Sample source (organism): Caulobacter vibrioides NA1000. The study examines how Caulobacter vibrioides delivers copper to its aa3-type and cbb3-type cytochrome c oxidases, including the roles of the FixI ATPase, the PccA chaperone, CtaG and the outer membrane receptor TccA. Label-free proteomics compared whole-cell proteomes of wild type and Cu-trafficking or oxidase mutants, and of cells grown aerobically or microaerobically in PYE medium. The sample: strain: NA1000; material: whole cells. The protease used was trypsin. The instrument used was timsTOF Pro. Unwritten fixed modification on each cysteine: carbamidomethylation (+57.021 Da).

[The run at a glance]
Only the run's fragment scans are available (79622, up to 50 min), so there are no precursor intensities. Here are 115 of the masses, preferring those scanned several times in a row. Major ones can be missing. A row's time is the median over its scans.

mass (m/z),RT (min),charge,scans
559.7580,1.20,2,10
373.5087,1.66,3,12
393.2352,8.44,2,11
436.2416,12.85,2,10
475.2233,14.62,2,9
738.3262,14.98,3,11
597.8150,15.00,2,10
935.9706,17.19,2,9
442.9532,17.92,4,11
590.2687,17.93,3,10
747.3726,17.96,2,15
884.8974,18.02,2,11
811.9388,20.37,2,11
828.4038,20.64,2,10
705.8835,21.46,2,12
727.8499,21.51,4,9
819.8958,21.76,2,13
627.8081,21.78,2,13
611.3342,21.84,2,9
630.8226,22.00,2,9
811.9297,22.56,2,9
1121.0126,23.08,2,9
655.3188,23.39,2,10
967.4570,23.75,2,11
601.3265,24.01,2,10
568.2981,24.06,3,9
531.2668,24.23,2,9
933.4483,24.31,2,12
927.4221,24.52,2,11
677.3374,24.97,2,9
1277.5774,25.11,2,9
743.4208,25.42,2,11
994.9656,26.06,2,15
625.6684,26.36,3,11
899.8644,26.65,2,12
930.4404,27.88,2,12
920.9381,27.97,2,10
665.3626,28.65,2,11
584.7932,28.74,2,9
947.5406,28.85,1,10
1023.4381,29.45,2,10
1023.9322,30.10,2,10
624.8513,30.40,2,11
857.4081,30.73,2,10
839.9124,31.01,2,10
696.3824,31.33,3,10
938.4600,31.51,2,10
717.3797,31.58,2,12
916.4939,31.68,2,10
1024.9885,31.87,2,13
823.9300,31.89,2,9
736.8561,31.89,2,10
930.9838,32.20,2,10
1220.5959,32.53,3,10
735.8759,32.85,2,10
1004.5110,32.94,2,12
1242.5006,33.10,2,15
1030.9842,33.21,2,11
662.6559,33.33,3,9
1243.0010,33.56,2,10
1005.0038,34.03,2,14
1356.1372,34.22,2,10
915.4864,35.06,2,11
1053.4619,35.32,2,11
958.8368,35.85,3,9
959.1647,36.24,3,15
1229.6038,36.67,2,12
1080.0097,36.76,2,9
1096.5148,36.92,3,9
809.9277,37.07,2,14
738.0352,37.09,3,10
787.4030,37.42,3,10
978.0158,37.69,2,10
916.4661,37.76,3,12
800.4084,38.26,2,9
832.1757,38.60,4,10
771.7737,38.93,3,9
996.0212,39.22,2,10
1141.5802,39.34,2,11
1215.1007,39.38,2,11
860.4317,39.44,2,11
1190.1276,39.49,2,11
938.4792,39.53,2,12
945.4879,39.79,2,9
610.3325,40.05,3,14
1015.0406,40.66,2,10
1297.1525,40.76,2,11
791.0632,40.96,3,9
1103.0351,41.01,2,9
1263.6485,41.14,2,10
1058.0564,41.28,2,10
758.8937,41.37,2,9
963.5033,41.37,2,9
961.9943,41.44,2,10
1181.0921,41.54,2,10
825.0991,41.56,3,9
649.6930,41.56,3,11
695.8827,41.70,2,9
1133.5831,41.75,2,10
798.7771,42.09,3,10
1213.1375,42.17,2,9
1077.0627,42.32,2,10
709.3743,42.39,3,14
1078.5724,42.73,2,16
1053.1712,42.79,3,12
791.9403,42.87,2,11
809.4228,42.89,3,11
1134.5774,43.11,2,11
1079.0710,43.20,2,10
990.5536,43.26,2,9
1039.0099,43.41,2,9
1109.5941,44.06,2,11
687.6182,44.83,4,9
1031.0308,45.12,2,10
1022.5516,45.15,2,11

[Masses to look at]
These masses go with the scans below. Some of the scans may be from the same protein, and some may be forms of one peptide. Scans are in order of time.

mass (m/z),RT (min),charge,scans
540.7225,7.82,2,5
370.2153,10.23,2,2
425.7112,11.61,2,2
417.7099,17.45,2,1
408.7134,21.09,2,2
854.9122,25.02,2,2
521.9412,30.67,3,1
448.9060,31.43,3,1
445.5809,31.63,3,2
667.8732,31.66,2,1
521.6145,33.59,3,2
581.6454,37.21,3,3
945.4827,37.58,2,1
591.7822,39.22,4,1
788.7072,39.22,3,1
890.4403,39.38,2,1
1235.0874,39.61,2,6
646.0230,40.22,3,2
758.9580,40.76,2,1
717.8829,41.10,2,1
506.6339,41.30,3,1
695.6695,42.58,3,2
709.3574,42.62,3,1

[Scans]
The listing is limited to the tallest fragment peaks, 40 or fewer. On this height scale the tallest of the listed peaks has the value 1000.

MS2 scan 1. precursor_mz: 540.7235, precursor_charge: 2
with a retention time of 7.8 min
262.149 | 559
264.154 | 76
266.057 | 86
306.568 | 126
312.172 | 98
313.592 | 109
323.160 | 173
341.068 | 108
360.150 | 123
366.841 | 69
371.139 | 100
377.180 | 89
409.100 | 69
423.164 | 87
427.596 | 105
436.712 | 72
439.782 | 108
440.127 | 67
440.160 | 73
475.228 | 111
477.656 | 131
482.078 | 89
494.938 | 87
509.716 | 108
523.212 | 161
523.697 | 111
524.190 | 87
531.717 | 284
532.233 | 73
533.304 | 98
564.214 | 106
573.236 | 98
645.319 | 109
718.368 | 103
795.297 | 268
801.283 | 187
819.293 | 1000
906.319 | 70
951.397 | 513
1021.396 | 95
Identified fragments: y2 262.149, y3-NH3 360.150, y3 377.180, precursor-H2O^2 531.717, b5 573.236, y7 795.297, b7-H2O 801.283, b7 819.293, b8 906.319, y8 951.397
Candidate: ERGDDMDSR
Estimated probability: 99%
Protein: ATP phosphoribosyltransferase (hisG, B8H5P6)

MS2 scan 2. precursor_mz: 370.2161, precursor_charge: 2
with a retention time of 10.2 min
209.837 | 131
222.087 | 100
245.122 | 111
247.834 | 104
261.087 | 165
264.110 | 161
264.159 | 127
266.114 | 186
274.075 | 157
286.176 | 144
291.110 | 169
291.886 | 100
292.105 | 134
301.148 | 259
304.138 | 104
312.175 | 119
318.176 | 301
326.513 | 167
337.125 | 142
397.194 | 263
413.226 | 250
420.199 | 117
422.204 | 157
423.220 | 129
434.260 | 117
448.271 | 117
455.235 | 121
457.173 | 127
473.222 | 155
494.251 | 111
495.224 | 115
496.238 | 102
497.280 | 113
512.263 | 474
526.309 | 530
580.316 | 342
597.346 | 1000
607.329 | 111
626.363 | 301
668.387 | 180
Identified fragments: internal-ALT 286.176, y2 312.175, y3 413.226, y4 526.309, y5-NH3 580.316, y5 597.346, y6 668.387
Candidate: AAALTHR
Estimated probability: 99%
Protein: histidine kinase (CCNA_03333, A0A0H3CD01)

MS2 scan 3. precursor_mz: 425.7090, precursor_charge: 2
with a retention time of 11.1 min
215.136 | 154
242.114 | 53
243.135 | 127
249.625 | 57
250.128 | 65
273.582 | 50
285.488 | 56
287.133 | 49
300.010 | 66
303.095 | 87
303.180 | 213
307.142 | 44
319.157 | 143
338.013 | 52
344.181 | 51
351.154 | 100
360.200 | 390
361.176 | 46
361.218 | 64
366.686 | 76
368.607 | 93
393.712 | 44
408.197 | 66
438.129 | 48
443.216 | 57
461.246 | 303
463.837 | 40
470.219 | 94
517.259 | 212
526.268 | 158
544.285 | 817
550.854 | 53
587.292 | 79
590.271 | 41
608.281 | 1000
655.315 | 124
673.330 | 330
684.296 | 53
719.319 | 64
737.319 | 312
Identified fragments: a2 215.136, b2 243.135, internal-TGGA 287.133, y3 303.180, y4 360.200, precursor-CH4SO^2 393.712, y5 461.246, y6-CH4SO 544.285, y6-H2O 590.271, y6 608.281, y7-CH4SO 673.330, y7-H2O 719.319, y7 737.319
Candidate: LEM[Oxidation]TGGAR
Estimated probability: 99%
Protein: ATP phosphoribosyltransferase (hisG, B8H5P6)

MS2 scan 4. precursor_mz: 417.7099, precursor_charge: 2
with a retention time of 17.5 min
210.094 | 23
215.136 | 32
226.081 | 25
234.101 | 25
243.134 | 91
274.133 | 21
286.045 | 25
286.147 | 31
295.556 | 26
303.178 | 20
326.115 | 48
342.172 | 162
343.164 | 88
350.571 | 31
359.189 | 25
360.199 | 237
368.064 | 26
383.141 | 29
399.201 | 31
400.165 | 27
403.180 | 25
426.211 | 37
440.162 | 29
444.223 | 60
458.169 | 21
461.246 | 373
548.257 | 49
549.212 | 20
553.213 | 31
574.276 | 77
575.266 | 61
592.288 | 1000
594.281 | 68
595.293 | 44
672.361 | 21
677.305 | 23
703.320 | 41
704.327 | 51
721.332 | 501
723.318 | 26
Against scan 3, this peptide measures about 16.00 Da lighter. Recurring here: that scan's b2, y3, y4 and y5. Shifted by that mass: scan 3's y6 to 592.288, y7 to 721.332.
Identified fragments: a2 215.136, b2 243.134, y3 303.178, y4 360.199, y5-NH3 444.223, y5 461.246, y6-H2O 574.276, y6-NH3 575.266, y6 592.288, y7-H2O 703.320, y7 721.332
Candidate: LEMTGGAR
Estimated probability: 99%
Protein: ATP phosphoribosyltransferase (hisG, B8H5P6)

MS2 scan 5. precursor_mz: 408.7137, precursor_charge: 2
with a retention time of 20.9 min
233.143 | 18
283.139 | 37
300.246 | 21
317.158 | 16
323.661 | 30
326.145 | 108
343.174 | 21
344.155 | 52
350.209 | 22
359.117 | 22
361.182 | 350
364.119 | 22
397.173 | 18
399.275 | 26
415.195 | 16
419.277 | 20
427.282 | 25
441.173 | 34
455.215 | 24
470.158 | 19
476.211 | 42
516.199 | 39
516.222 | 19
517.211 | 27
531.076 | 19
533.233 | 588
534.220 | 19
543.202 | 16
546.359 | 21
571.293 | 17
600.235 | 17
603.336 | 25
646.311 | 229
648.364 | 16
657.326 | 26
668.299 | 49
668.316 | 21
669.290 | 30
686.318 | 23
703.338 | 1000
Identified fragments: y6^2 323.661, y3-H2O 343.174, y3-NH3 344.155, internal-GDEG 359.117, y3 361.182, y4 476.211, y5-NH3 516.199, y5 533.233, y6 646.311, y7-NH3 686.318, y7 703.338
Candidate: IGLGDEGR
Estimated probability: 99%
Protein: Conserved transmembrane protein (CCNA_02678, A0A0H3CB75)

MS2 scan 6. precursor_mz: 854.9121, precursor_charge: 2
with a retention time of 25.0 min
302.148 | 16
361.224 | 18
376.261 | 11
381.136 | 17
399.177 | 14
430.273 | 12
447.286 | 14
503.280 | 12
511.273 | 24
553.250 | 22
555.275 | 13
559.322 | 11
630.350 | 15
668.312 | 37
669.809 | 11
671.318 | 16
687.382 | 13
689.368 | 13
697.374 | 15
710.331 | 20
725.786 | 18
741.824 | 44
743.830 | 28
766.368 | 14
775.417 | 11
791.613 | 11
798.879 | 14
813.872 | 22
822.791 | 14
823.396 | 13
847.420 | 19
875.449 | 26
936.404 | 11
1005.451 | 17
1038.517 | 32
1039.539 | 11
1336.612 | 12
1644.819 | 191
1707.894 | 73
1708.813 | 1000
Identified fragments: y4 430.273, b4 511.273, y5 559.322, y6 630.350, y12^2 668.312, y7 687.382, y13^2 741.824, y9 875.449, y10 1038.517, precursor 1708.813
Candidate: ILM[Oxidation]HCYTSGAELAAR
Estimated probability: 90%
Protein: Mg-dependent Dnase TatD (CCNA_01898, A0A0H3C8G2)

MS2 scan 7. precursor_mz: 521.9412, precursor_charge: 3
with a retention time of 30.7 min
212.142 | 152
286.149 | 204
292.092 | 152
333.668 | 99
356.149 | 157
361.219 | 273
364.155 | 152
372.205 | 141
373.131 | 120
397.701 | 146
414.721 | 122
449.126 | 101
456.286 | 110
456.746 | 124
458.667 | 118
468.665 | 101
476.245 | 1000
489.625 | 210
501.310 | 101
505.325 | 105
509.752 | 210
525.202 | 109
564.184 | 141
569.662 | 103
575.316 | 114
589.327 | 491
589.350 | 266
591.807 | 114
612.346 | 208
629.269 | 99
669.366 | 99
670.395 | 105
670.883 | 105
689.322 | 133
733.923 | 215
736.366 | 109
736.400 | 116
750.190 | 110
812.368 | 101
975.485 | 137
Identified fragments: y3 361.219, y4 476.245, y5 589.327, b5 612.346, y6 736.400, b8 975.485
Candidate: KQNLQDTFLN[Deamidated]SVR
Estimated probability: 85%
Protein: RNA-binding protein Hfq (hfq, B8GW92)

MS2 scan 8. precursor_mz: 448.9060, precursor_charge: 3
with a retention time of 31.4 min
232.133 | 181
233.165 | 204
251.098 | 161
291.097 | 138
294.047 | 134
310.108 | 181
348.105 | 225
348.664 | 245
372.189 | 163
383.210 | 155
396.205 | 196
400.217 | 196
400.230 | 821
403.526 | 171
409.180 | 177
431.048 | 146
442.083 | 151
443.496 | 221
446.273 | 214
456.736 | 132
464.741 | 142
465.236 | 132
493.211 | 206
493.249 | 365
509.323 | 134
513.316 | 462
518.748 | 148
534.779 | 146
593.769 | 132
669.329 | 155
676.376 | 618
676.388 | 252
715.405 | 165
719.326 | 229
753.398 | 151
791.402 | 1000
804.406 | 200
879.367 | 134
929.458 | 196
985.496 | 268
Identified fragments: a2 233.165, y4-NH3 383.210, y7^2 396.205, y4 400.230, internal-VGHD 409.180, y8^2 464.741, y9^2 493.249, y5 513.316, b6 669.329, y6 676.376, y7 791.402, y9 985.496
Candidate: IFVGHDYLPAGR
Estimated probability: 99%
Protein: Zn-dependent hydrolase, glyoxalase II family (CCNA_02959, A0A0H3CAE6)

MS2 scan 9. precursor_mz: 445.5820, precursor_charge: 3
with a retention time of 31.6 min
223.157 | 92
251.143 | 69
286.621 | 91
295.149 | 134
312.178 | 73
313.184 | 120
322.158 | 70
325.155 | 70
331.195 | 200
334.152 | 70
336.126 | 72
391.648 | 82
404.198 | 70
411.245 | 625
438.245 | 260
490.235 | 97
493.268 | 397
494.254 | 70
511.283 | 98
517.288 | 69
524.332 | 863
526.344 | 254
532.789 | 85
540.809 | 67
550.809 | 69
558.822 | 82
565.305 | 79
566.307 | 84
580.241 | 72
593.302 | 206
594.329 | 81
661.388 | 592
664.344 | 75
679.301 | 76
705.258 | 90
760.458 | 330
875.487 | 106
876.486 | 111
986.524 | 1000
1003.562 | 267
Identified fragments: y2-NH3 295.149, y2 312.178, internal-ALQ 313.184, y5^2 331.195, y3 411.245, y7^2 438.245, y8-H2O^2 493.268, y4 524.332, y9^2 558.822, y10^2 594.329, y5 661.388, y6 760.458, y7 875.487, y7 iso1 876.486, y8-NH3 986.524, y8 1003.562
Candidate: FALQDVHIVHR
Estimated probability: 99%
Protein: Molybdopterin synthase catalytic subunit (moaE, Q9AC50)

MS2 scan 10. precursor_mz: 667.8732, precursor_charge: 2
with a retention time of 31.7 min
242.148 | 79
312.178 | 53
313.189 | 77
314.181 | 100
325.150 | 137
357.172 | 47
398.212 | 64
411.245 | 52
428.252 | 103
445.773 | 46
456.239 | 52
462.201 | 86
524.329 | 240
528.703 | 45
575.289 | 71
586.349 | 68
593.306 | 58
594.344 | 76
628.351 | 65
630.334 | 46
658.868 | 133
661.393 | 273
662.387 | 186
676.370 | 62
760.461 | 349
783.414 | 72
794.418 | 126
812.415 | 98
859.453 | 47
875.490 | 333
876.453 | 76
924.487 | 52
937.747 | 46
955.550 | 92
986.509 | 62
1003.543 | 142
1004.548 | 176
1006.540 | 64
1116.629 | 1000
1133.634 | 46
Same neutral mass as scan 9, in a different charge state and at about the same time. Recurring here: scan 9's y2, y3, y4, y5, y6, y7 and y8.
Identified fragments: internal-LQ 242.148, y2 312.178, internal-ALQ 313.189, b3-H2O 314.181, y3 411.245, y4 524.329, b5 575.289, y10^2 594.344, precursor-H2O^2 658.868, y5 661.393, y6 760.461, y7 875.490, b8 924.487, y8-NH3 986.509, y8 1003.543, y8 iso1 1004.548, b9-NH3 1006.540, y9 1116.629
Candidate: FALQDVHIVHR
Estimated probability: 99%
Protein: Molybdopterin synthase catalytic subunit (moaE, Q9AC50)

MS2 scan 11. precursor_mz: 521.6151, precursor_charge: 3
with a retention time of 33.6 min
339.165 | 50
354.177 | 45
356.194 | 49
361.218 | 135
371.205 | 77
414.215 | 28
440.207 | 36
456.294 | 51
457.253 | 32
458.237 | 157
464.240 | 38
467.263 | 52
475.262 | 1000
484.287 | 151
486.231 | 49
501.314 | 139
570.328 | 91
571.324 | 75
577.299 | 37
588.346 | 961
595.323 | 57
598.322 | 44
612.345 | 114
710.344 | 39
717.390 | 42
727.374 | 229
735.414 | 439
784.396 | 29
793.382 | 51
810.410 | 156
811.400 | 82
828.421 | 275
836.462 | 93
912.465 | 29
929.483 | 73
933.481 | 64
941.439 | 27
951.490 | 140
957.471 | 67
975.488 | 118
Against scan 7, the neutral mass is about 0.98 Da lighter. The peaks in common include that scan's b5, b8 and y3. Shifted by that mass: scan 7's y4 to 475.262, y5 to 588.346, y6 to 735.414.
Identified fragments: b3-NH3 354.177, internal-QNL 356.194, y3 361.218, b3 371.205, a4 456.294, y4-H2O 457.253, y4-NH3 458.237, b4-NH3 467.263, y4 475.262, b4 484.287, y5-NH3 571.324, y5 588.346, b5-NH3 595.323, b5 612.345, b6-NH3 710.344, b6 727.374, y6 735.414, b7-H2O 810.410, b7-NH3 811.400, b7 828.421, y7 836.462, y8-H2O 933.481, y8 951.490, b8-H2O 957.471, b8 975.488
Candidate: KQNLQDTFLNSVR
Estimated probability: 99%
Protein: RNA-binding protein Hfq (hfq, B8GW92)

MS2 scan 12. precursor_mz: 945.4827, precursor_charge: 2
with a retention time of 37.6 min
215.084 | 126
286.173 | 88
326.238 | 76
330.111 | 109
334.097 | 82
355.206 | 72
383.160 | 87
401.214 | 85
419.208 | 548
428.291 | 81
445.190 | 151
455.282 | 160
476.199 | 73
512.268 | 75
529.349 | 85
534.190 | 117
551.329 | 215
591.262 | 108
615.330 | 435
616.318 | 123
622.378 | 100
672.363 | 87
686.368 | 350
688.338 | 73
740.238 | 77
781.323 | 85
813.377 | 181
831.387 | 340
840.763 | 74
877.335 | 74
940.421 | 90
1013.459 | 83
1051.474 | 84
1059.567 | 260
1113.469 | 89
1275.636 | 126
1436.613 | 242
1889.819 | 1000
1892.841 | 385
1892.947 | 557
Identified fragments: b3 326.238, y3 419.208, b4 455.282, y5-CH4SO 551.329, y5 615.330, y6 686.368, b7-H2O 813.377, b7 831.387, y9 1059.567, b11 1275.636
Candidate: IIVETDCPYLAPVPM[Oxidation]R
Estimated probability: 90%
Protein: Mg-dependent Dnase TatD (CCNA_01898, A0A0H3C8G2)

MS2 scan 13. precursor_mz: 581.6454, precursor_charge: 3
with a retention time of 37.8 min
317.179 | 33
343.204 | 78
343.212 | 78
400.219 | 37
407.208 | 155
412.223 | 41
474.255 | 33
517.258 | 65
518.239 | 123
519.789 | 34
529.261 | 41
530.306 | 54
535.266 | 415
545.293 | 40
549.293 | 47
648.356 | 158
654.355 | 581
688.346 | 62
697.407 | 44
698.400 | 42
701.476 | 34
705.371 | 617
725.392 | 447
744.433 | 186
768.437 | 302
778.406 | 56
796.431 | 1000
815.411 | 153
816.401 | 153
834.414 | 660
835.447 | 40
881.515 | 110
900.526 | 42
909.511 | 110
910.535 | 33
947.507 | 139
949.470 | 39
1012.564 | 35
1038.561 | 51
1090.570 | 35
Identified fragments: b3 343.212, internal-GLQT 400.219, y3 407.208, y8^2 474.255, y4-H2O 517.258, y4-NH3 518.239, b10^2 519.789, y4 535.266, y10^2 545.293, y5 648.356, b6 654.355, y6-NH3 688.346, y6 705.371, b7 725.392, a8 768.437, b8-H2O 778.406, b8 796.431, y7-H2O 816.401, y7 834.414, b9 909.511, y8 947.507, b10 1038.561
Candidate: SVRPVDAALEGLQTMR
Estimated probability: 99%
Protein: Conserved transmembrane protein (CCNA_02678, A0A0H3CB75)

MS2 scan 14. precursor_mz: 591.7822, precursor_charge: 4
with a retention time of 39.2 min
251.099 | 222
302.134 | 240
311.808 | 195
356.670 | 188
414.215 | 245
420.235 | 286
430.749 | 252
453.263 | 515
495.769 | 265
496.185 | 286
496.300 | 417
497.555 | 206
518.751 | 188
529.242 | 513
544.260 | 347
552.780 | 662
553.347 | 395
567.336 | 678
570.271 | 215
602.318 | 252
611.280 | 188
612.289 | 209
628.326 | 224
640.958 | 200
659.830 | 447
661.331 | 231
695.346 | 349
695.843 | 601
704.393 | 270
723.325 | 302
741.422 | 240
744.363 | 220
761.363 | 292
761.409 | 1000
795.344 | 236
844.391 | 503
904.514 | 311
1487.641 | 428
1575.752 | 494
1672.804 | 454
Identified fragments: b3 414.215, y8^2 430.749, y4 496.300, b4 529.242, y10-NH3^2 544.260, y10^2 552.780, y5 567.336, y11^2 602.318, b5-NH3 611.280, y12^2 659.830, y13^2 695.346, y6 704.393, y7 761.409, b7 844.391
Candidate: NWLDVDTMADVDEVGHAHLAR
Estimated probability: 99%
Protein: ATP phosphoribosyltransferase (hisG, B8H5P6)

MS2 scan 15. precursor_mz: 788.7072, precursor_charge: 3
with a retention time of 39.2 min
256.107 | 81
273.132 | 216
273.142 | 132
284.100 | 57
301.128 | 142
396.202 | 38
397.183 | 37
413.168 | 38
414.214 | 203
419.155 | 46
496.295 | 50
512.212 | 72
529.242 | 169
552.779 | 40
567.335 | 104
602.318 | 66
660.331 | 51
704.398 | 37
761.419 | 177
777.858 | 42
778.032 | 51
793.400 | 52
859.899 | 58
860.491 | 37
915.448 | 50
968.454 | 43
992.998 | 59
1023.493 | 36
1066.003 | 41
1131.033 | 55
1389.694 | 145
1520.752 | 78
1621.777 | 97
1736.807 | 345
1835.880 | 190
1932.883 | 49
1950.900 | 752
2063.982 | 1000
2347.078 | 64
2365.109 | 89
The same neutral mass as scan 14, in a different charge state and at about the same time. Shared peaks include that scan's b3, b4, y4, y5, y6, y7, y10^2 and y11^2.
Identified fragments: a2 273.132, b2-NH3 284.100, b2 301.128, b3-H2O 396.202, b3-NH3 397.183, b3 414.214, y4 496.295, b4-NH3 512.212, b4 529.242, y10^2 552.779, y5 567.335, y11^2 602.318, y6 704.398, y7 761.419, y16-H2O^2 859.899, y8 860.491, y19-H2O^2 1023.493, y13 1389.694, y14 1520.752, y15 1621.777, y16 1736.807, y17 1835.880, y18-H2O 1932.883, y18 1950.900, y19 2063.982
Candidate: NWLDVDTMADVDEVGHAHLAR
Estimated probability: 99%
Protein: ATP phosphoribosyltransferase (hisG, B8H5P6)

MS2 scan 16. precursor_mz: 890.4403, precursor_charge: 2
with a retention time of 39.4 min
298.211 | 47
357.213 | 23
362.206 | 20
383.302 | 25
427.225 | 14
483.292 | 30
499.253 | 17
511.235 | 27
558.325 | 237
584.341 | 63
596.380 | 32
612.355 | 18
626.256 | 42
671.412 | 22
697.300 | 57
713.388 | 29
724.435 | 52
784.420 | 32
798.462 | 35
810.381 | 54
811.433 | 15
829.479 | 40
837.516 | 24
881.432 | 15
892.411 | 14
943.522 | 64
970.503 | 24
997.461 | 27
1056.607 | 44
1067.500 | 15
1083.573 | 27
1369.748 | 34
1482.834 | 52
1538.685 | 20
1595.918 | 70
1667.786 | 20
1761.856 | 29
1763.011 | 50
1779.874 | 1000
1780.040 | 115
Identified fragments: b3 357.213, y4 511.235, b5 584.341, y5 626.256, y6 697.300, b6 713.388, b7 784.420, y7 810.381, precursor-H2O^2 881.432, b8 970.503, y9 1067.500, b9 1083.573, y13 1538.685, precursor 1779.874
Candidate: LKDQVEAWLADCGFK
Estimated probability: 99%
Protein: ATP phosphoribosyltransferase (hisG, B8H5P6)
Apparently also in the isolation window: IAIIGGAQLNGTIPVSGAK [z=2] - b3 298.211, y4 362.206, y6 558.325, b7 596.380, y7 671.412, b8 724.435, y9 829.479, b9 837.516, y10 943.522, y11 1056.607, y15 1369.748, y16 1482.834, y17 1595.918

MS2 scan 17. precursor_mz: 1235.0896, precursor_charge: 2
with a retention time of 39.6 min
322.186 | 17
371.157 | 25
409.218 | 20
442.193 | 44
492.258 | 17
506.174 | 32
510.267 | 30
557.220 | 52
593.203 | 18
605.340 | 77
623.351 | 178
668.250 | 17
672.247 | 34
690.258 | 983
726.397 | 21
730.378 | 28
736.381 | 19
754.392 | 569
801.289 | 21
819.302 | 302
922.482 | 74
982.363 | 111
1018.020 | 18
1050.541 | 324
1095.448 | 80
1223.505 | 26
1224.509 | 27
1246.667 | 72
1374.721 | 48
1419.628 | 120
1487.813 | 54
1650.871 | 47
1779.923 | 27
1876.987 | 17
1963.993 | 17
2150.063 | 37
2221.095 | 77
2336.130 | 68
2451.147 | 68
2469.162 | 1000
Identified fragments: b3 322.186, internal-PSAD 371.157, b4 409.218, internal-PSADA 442.193, b5-H2O 492.258, y5 506.174, b5 510.267, internal-PSADAD 557.220, y6 593.203, b6-H2O 605.340, b6 623.351, y7-H2O 672.247, y7 690.258, a7 726.397, internal-PVQLYE 730.378, b7-H2O 736.381, b7 754.392, y8-H2O 801.289, y8 819.302, b9 922.482, y9 982.363, b19^2 1018.020, b10 1050.541, y10 1095.448, y11 1223.505, y11 iso1 1224.509, b12 1246.667, b13 1374.721, y13 1419.628, b14 1487.813, b15 1650.871, b16 1779.923, b18 1963.993, b20 2150.063, b21 2221.095, b22 2336.130, precursor 2469.162
Candidate: HAISTIMPAQPVQLYEPSADADD
Estimated probability: 99%
Protein: RNA-binding protein Hfq (hfq, B8GW92)

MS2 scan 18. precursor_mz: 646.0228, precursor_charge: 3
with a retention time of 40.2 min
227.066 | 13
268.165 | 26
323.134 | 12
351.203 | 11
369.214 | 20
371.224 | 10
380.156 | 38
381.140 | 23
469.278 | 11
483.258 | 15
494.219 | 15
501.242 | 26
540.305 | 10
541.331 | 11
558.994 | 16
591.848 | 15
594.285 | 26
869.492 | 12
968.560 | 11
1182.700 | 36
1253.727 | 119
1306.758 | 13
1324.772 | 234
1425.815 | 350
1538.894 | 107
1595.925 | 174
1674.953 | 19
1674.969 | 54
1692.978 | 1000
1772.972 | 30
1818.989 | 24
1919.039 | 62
Identified fragments: b2-NH3 227.066, internal-PGL 268.165, b3-H2O 323.134, internal-PGLT 369.214, b4-H2O 380.156, b4-NH3 381.140, b5-NH3 494.219, y9^2 541.331, y10^2 591.848, b6-H2O 594.285, y7 869.492, y8 968.560, y10 1182.700, y11 1253.727, y12-H2O 1306.758, y12 1324.772, y13 1425.815, y14 1538.894, y15 1595.925, y16-H2O 1674.969, y16 1692.978
Candidate: ENPGLTAATLVELAQRPR
Estimated probability: 99%
Protein: Mg-dependent Dnase TatD (CCNA_01898, A0A0H3C8G2)

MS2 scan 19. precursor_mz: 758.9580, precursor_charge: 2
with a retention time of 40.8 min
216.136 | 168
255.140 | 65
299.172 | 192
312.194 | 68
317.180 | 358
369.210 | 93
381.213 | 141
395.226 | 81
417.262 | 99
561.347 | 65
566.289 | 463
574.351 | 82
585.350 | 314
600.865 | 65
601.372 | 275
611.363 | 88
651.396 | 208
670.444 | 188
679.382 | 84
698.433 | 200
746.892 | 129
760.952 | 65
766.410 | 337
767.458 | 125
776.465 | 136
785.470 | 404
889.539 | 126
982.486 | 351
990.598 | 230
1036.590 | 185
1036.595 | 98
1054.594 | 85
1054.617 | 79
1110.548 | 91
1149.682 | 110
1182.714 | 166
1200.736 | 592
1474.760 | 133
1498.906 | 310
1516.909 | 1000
Identified fragments: b2 216.136, b3-H2O 299.172, internal-TPL 312.194, b3 317.180, y11^2 600.865, y12^2 651.396, y7 776.465, y8 889.539, y9 990.598, y11-H2O 1182.714, y11 1200.736, precursor 1516.909
Candidate: SKTPLTIFLVNGVK
Estimated probability: 90%
Protein: RNA-binding protein Hfq (hfq, B8GW92)
Apparently also in the isolation window: RFLPALSPATLQSESLGQSFK [z=3] - y3 381.213, b3 417.262, y5 566.289, b5 585.350, b6 698.433, y7 766.410, b7 785.470, y9 982.486, y10 1110.548

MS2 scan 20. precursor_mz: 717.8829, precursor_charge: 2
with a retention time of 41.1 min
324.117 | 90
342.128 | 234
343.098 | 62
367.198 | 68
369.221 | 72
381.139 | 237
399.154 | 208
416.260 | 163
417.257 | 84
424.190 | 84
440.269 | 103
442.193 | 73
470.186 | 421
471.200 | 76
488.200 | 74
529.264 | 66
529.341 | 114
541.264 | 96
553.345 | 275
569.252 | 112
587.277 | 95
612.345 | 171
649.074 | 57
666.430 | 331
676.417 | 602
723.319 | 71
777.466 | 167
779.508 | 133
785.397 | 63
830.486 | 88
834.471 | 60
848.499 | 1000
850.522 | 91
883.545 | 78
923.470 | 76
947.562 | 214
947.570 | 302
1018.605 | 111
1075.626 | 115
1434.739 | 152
Identified fragments: b3-H2O 342.128, b4-H2O 399.154, y4 416.260, b5-H2O 470.186, b5 488.200, y5 529.341, b6-H2O 569.252, b6 587.277, y6 676.417, y7 777.466, y8-H2O 830.486, y8 848.499, y9 947.570, y10 1018.605, y11 1075.626
Candidate: EETGAVATFIGLAR
Estimated probability: 99%
Protein: Molybdopterin synthase catalytic subunit (moaE, Q9AC50)

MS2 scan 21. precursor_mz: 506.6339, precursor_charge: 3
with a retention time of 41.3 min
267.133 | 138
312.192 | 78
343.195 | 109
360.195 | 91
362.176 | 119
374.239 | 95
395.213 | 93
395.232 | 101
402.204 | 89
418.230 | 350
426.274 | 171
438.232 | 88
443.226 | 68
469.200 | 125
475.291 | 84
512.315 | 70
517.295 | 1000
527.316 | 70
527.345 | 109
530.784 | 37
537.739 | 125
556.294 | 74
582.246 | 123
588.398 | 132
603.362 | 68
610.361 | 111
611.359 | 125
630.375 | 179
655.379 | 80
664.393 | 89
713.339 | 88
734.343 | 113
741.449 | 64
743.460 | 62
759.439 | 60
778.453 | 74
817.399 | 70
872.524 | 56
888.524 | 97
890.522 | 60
Identified fragments: internal-TPL 312.192, internal-IFL 374.239, y4 418.230, internal-LTIF 475.291, y5 517.295, b5 527.316, b6-H2O 610.361, y6 630.375, b7 741.449, b8 888.524, y8 890.522
Candidate: SKTPLTIFLVN[Deamidated]GVK
Estimated probability: 80%
Protein: RNA-binding protein Hfq (hfq, B8GW92), if the peptide is right

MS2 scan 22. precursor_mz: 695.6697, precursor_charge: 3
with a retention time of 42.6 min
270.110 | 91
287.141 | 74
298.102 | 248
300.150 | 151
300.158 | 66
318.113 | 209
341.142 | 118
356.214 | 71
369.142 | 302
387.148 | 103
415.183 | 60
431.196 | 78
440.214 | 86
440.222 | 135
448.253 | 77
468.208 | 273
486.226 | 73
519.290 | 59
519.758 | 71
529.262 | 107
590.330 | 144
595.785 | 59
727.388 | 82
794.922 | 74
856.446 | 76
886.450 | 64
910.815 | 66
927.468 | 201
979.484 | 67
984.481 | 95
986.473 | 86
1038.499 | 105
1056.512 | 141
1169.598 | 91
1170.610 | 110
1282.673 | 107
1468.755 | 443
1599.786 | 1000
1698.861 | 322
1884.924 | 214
Identified fragments: b3-H2O 298.102, internal-GEI 300.158, internal-MGE 318.113, b4-H2O 369.142, b4 387.148, internal-MGEI 431.196, y4 448.253, b5-H2O 468.208, b5 486.226, y5 519.290, y10-H2O^2 519.758, y6 590.330, y7 727.388, y8 856.446, y9 927.468, y10-H2O 1038.499, y10 1056.512, y11 1169.598, y11 iso1 1170.610, y12 1282.673, y14 1468.755, y15 1599.786, y16 1698.861, y18 1884.924
Candidate: EADAVMGEILEAEHAAGPFK
Estimated probability: 99%
Protein: Mg-dependent Dnase TatD (CCNA_01898, A0A0H3C8G2)

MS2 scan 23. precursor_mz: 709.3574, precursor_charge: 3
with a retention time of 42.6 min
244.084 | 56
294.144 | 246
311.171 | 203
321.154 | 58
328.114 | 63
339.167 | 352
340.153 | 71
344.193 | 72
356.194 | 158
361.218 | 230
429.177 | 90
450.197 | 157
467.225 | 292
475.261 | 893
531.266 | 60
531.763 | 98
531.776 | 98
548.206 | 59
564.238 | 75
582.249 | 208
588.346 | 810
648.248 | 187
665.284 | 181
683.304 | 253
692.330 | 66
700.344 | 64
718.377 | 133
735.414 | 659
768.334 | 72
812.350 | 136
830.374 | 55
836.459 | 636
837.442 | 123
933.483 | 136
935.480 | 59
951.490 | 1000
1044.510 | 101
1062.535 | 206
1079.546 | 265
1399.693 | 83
Identified fragments: y3-NH3 344.193, internal-QNL 356.194, y3 361.218, b8^2 467.225, y4 475.261, y9-H2O^2 531.266, y9-NH3^2 531.763, y5 588.346, y6 735.414, y7 836.459, y14-NH3^2 837.442, y8-H2O 933.483, y8 951.490, y9 1079.546
Candidate: M[Oxidation]SAEKKQNLQDTFLNSVR with an M+1 precursor
Estimated probability: 60%
Lower-ranked matches: M[Oxidation]SAEKKQN[Deamidated]LQDTFLNSVR (confidence 15%); M[Oxidation]SAEKKQ[Deamidated]NLQDTFLNSVR (confidence 10%)
Deamidation and a 13C precursor both add about 1 Da.
Protein: RNA-binding protein Hfq (hfq, B8GW92)

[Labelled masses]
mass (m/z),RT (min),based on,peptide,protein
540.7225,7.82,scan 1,ERGDDMDSR,hisG
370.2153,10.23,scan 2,AAALTHR,histidine kinase (A0A0H3CD01)
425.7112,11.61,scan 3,LEM[Oxidation]TGGAR,hisG
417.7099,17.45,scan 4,LEMTGGAR,hisG
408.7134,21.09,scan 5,IGLGDEGR,Conserved transmembrane protein (A0A0H3CB75)
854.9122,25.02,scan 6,ILM[Oxidation]HCYTSGAELAAR,Mg-dependent Dnase TatD (A0A0H3C8G2)
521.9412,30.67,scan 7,KQNLQDTFLN[Deamidated]SVR,hfq
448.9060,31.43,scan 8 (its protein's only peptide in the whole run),IFVGHDYLPAGR,"Zn-dependent hydrolase, glyoxalase II family (A0A0H3CAE6) (rests on one peptide)"
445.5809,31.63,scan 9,FALQDVHIVHR,moaE
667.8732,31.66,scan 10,FALQDVHIVHR,moaE
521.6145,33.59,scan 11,KQNLQDTFLNSVR,hfq
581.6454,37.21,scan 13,SVRPVDAALEGLQTMR,Conserved transmembrane protein (A0A0H3CB75)
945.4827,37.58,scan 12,IIVETDCPYLAPVPM[Oxidation]R,Mg-dependent Dnase TatD (A0A0H3C8G2)
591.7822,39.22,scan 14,NWLDVDTMADVDEVGHAHLAR,hisG
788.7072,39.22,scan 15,NWLDVDTMADVDEVGHAHLAR,hisG
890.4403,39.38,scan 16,LKDQVEAWLADCGFK,hisG
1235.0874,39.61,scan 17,HAISTIMPAQPVQLYEPSADADD,hfq
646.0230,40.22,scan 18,ENPGLTAATLVELAQRPR,Mg-dependent Dnase TatD (A0A0H3C8G2)
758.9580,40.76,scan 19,SKTPLTIFLVNGVK,hfq
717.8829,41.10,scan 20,EETGAVATFIGLAR,moaE
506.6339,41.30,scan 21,SKTPLTIFLVN[Deamidated]GVK (uncertain),"hfq, if the peptide is right"
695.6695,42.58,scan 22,EADAVMGEILEAEHAAGPFK,Mg-dependent Dnase TatD (A0A0H3C8G2)
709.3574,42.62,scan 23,M[Oxidation]SAEKKQNLQDTFLNSVR with an M+1 precursor (uncertain),hfq

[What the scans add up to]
- Scans 1, 3, 4, 14, 15 and 16: 4 peptides of ATP phosphoribosyltransferase (hisG, B8H5P6). These scans cover residues 15-37, 80-88 and 109-129 of its 320 residues.
- Scans 5 and 13: 2 peptides of Conserved transmembrane protein (CCNA_02678, A0A0H3CB75). These scans cover residues 2-17 and 43-50 of its 294 residues.
- Scans 6, 12, 18 and 22: 4 peptides of Mg-dependent Dnase TatD (CCNA_01898, A0A0H3C8G2). These scans cover residues 72-89, 134-168 and 202-217 of its 262 residues.
- Scans 7, 11, 17, 19 and 23: 4 peptides of RNA-binding protein Hfq (hfq, B8GW92). These scans cover residues 1-18, 20-33 and 60-82 of its 82 residues. Scan 21 may belong here too.
- Scans 9, 10 and 20: 2 peptides of Molybdopterin synthase catalytic subunit (moaE, Q9AC50). These scans cover residues 24-37 and 70-80 of its 150 residues.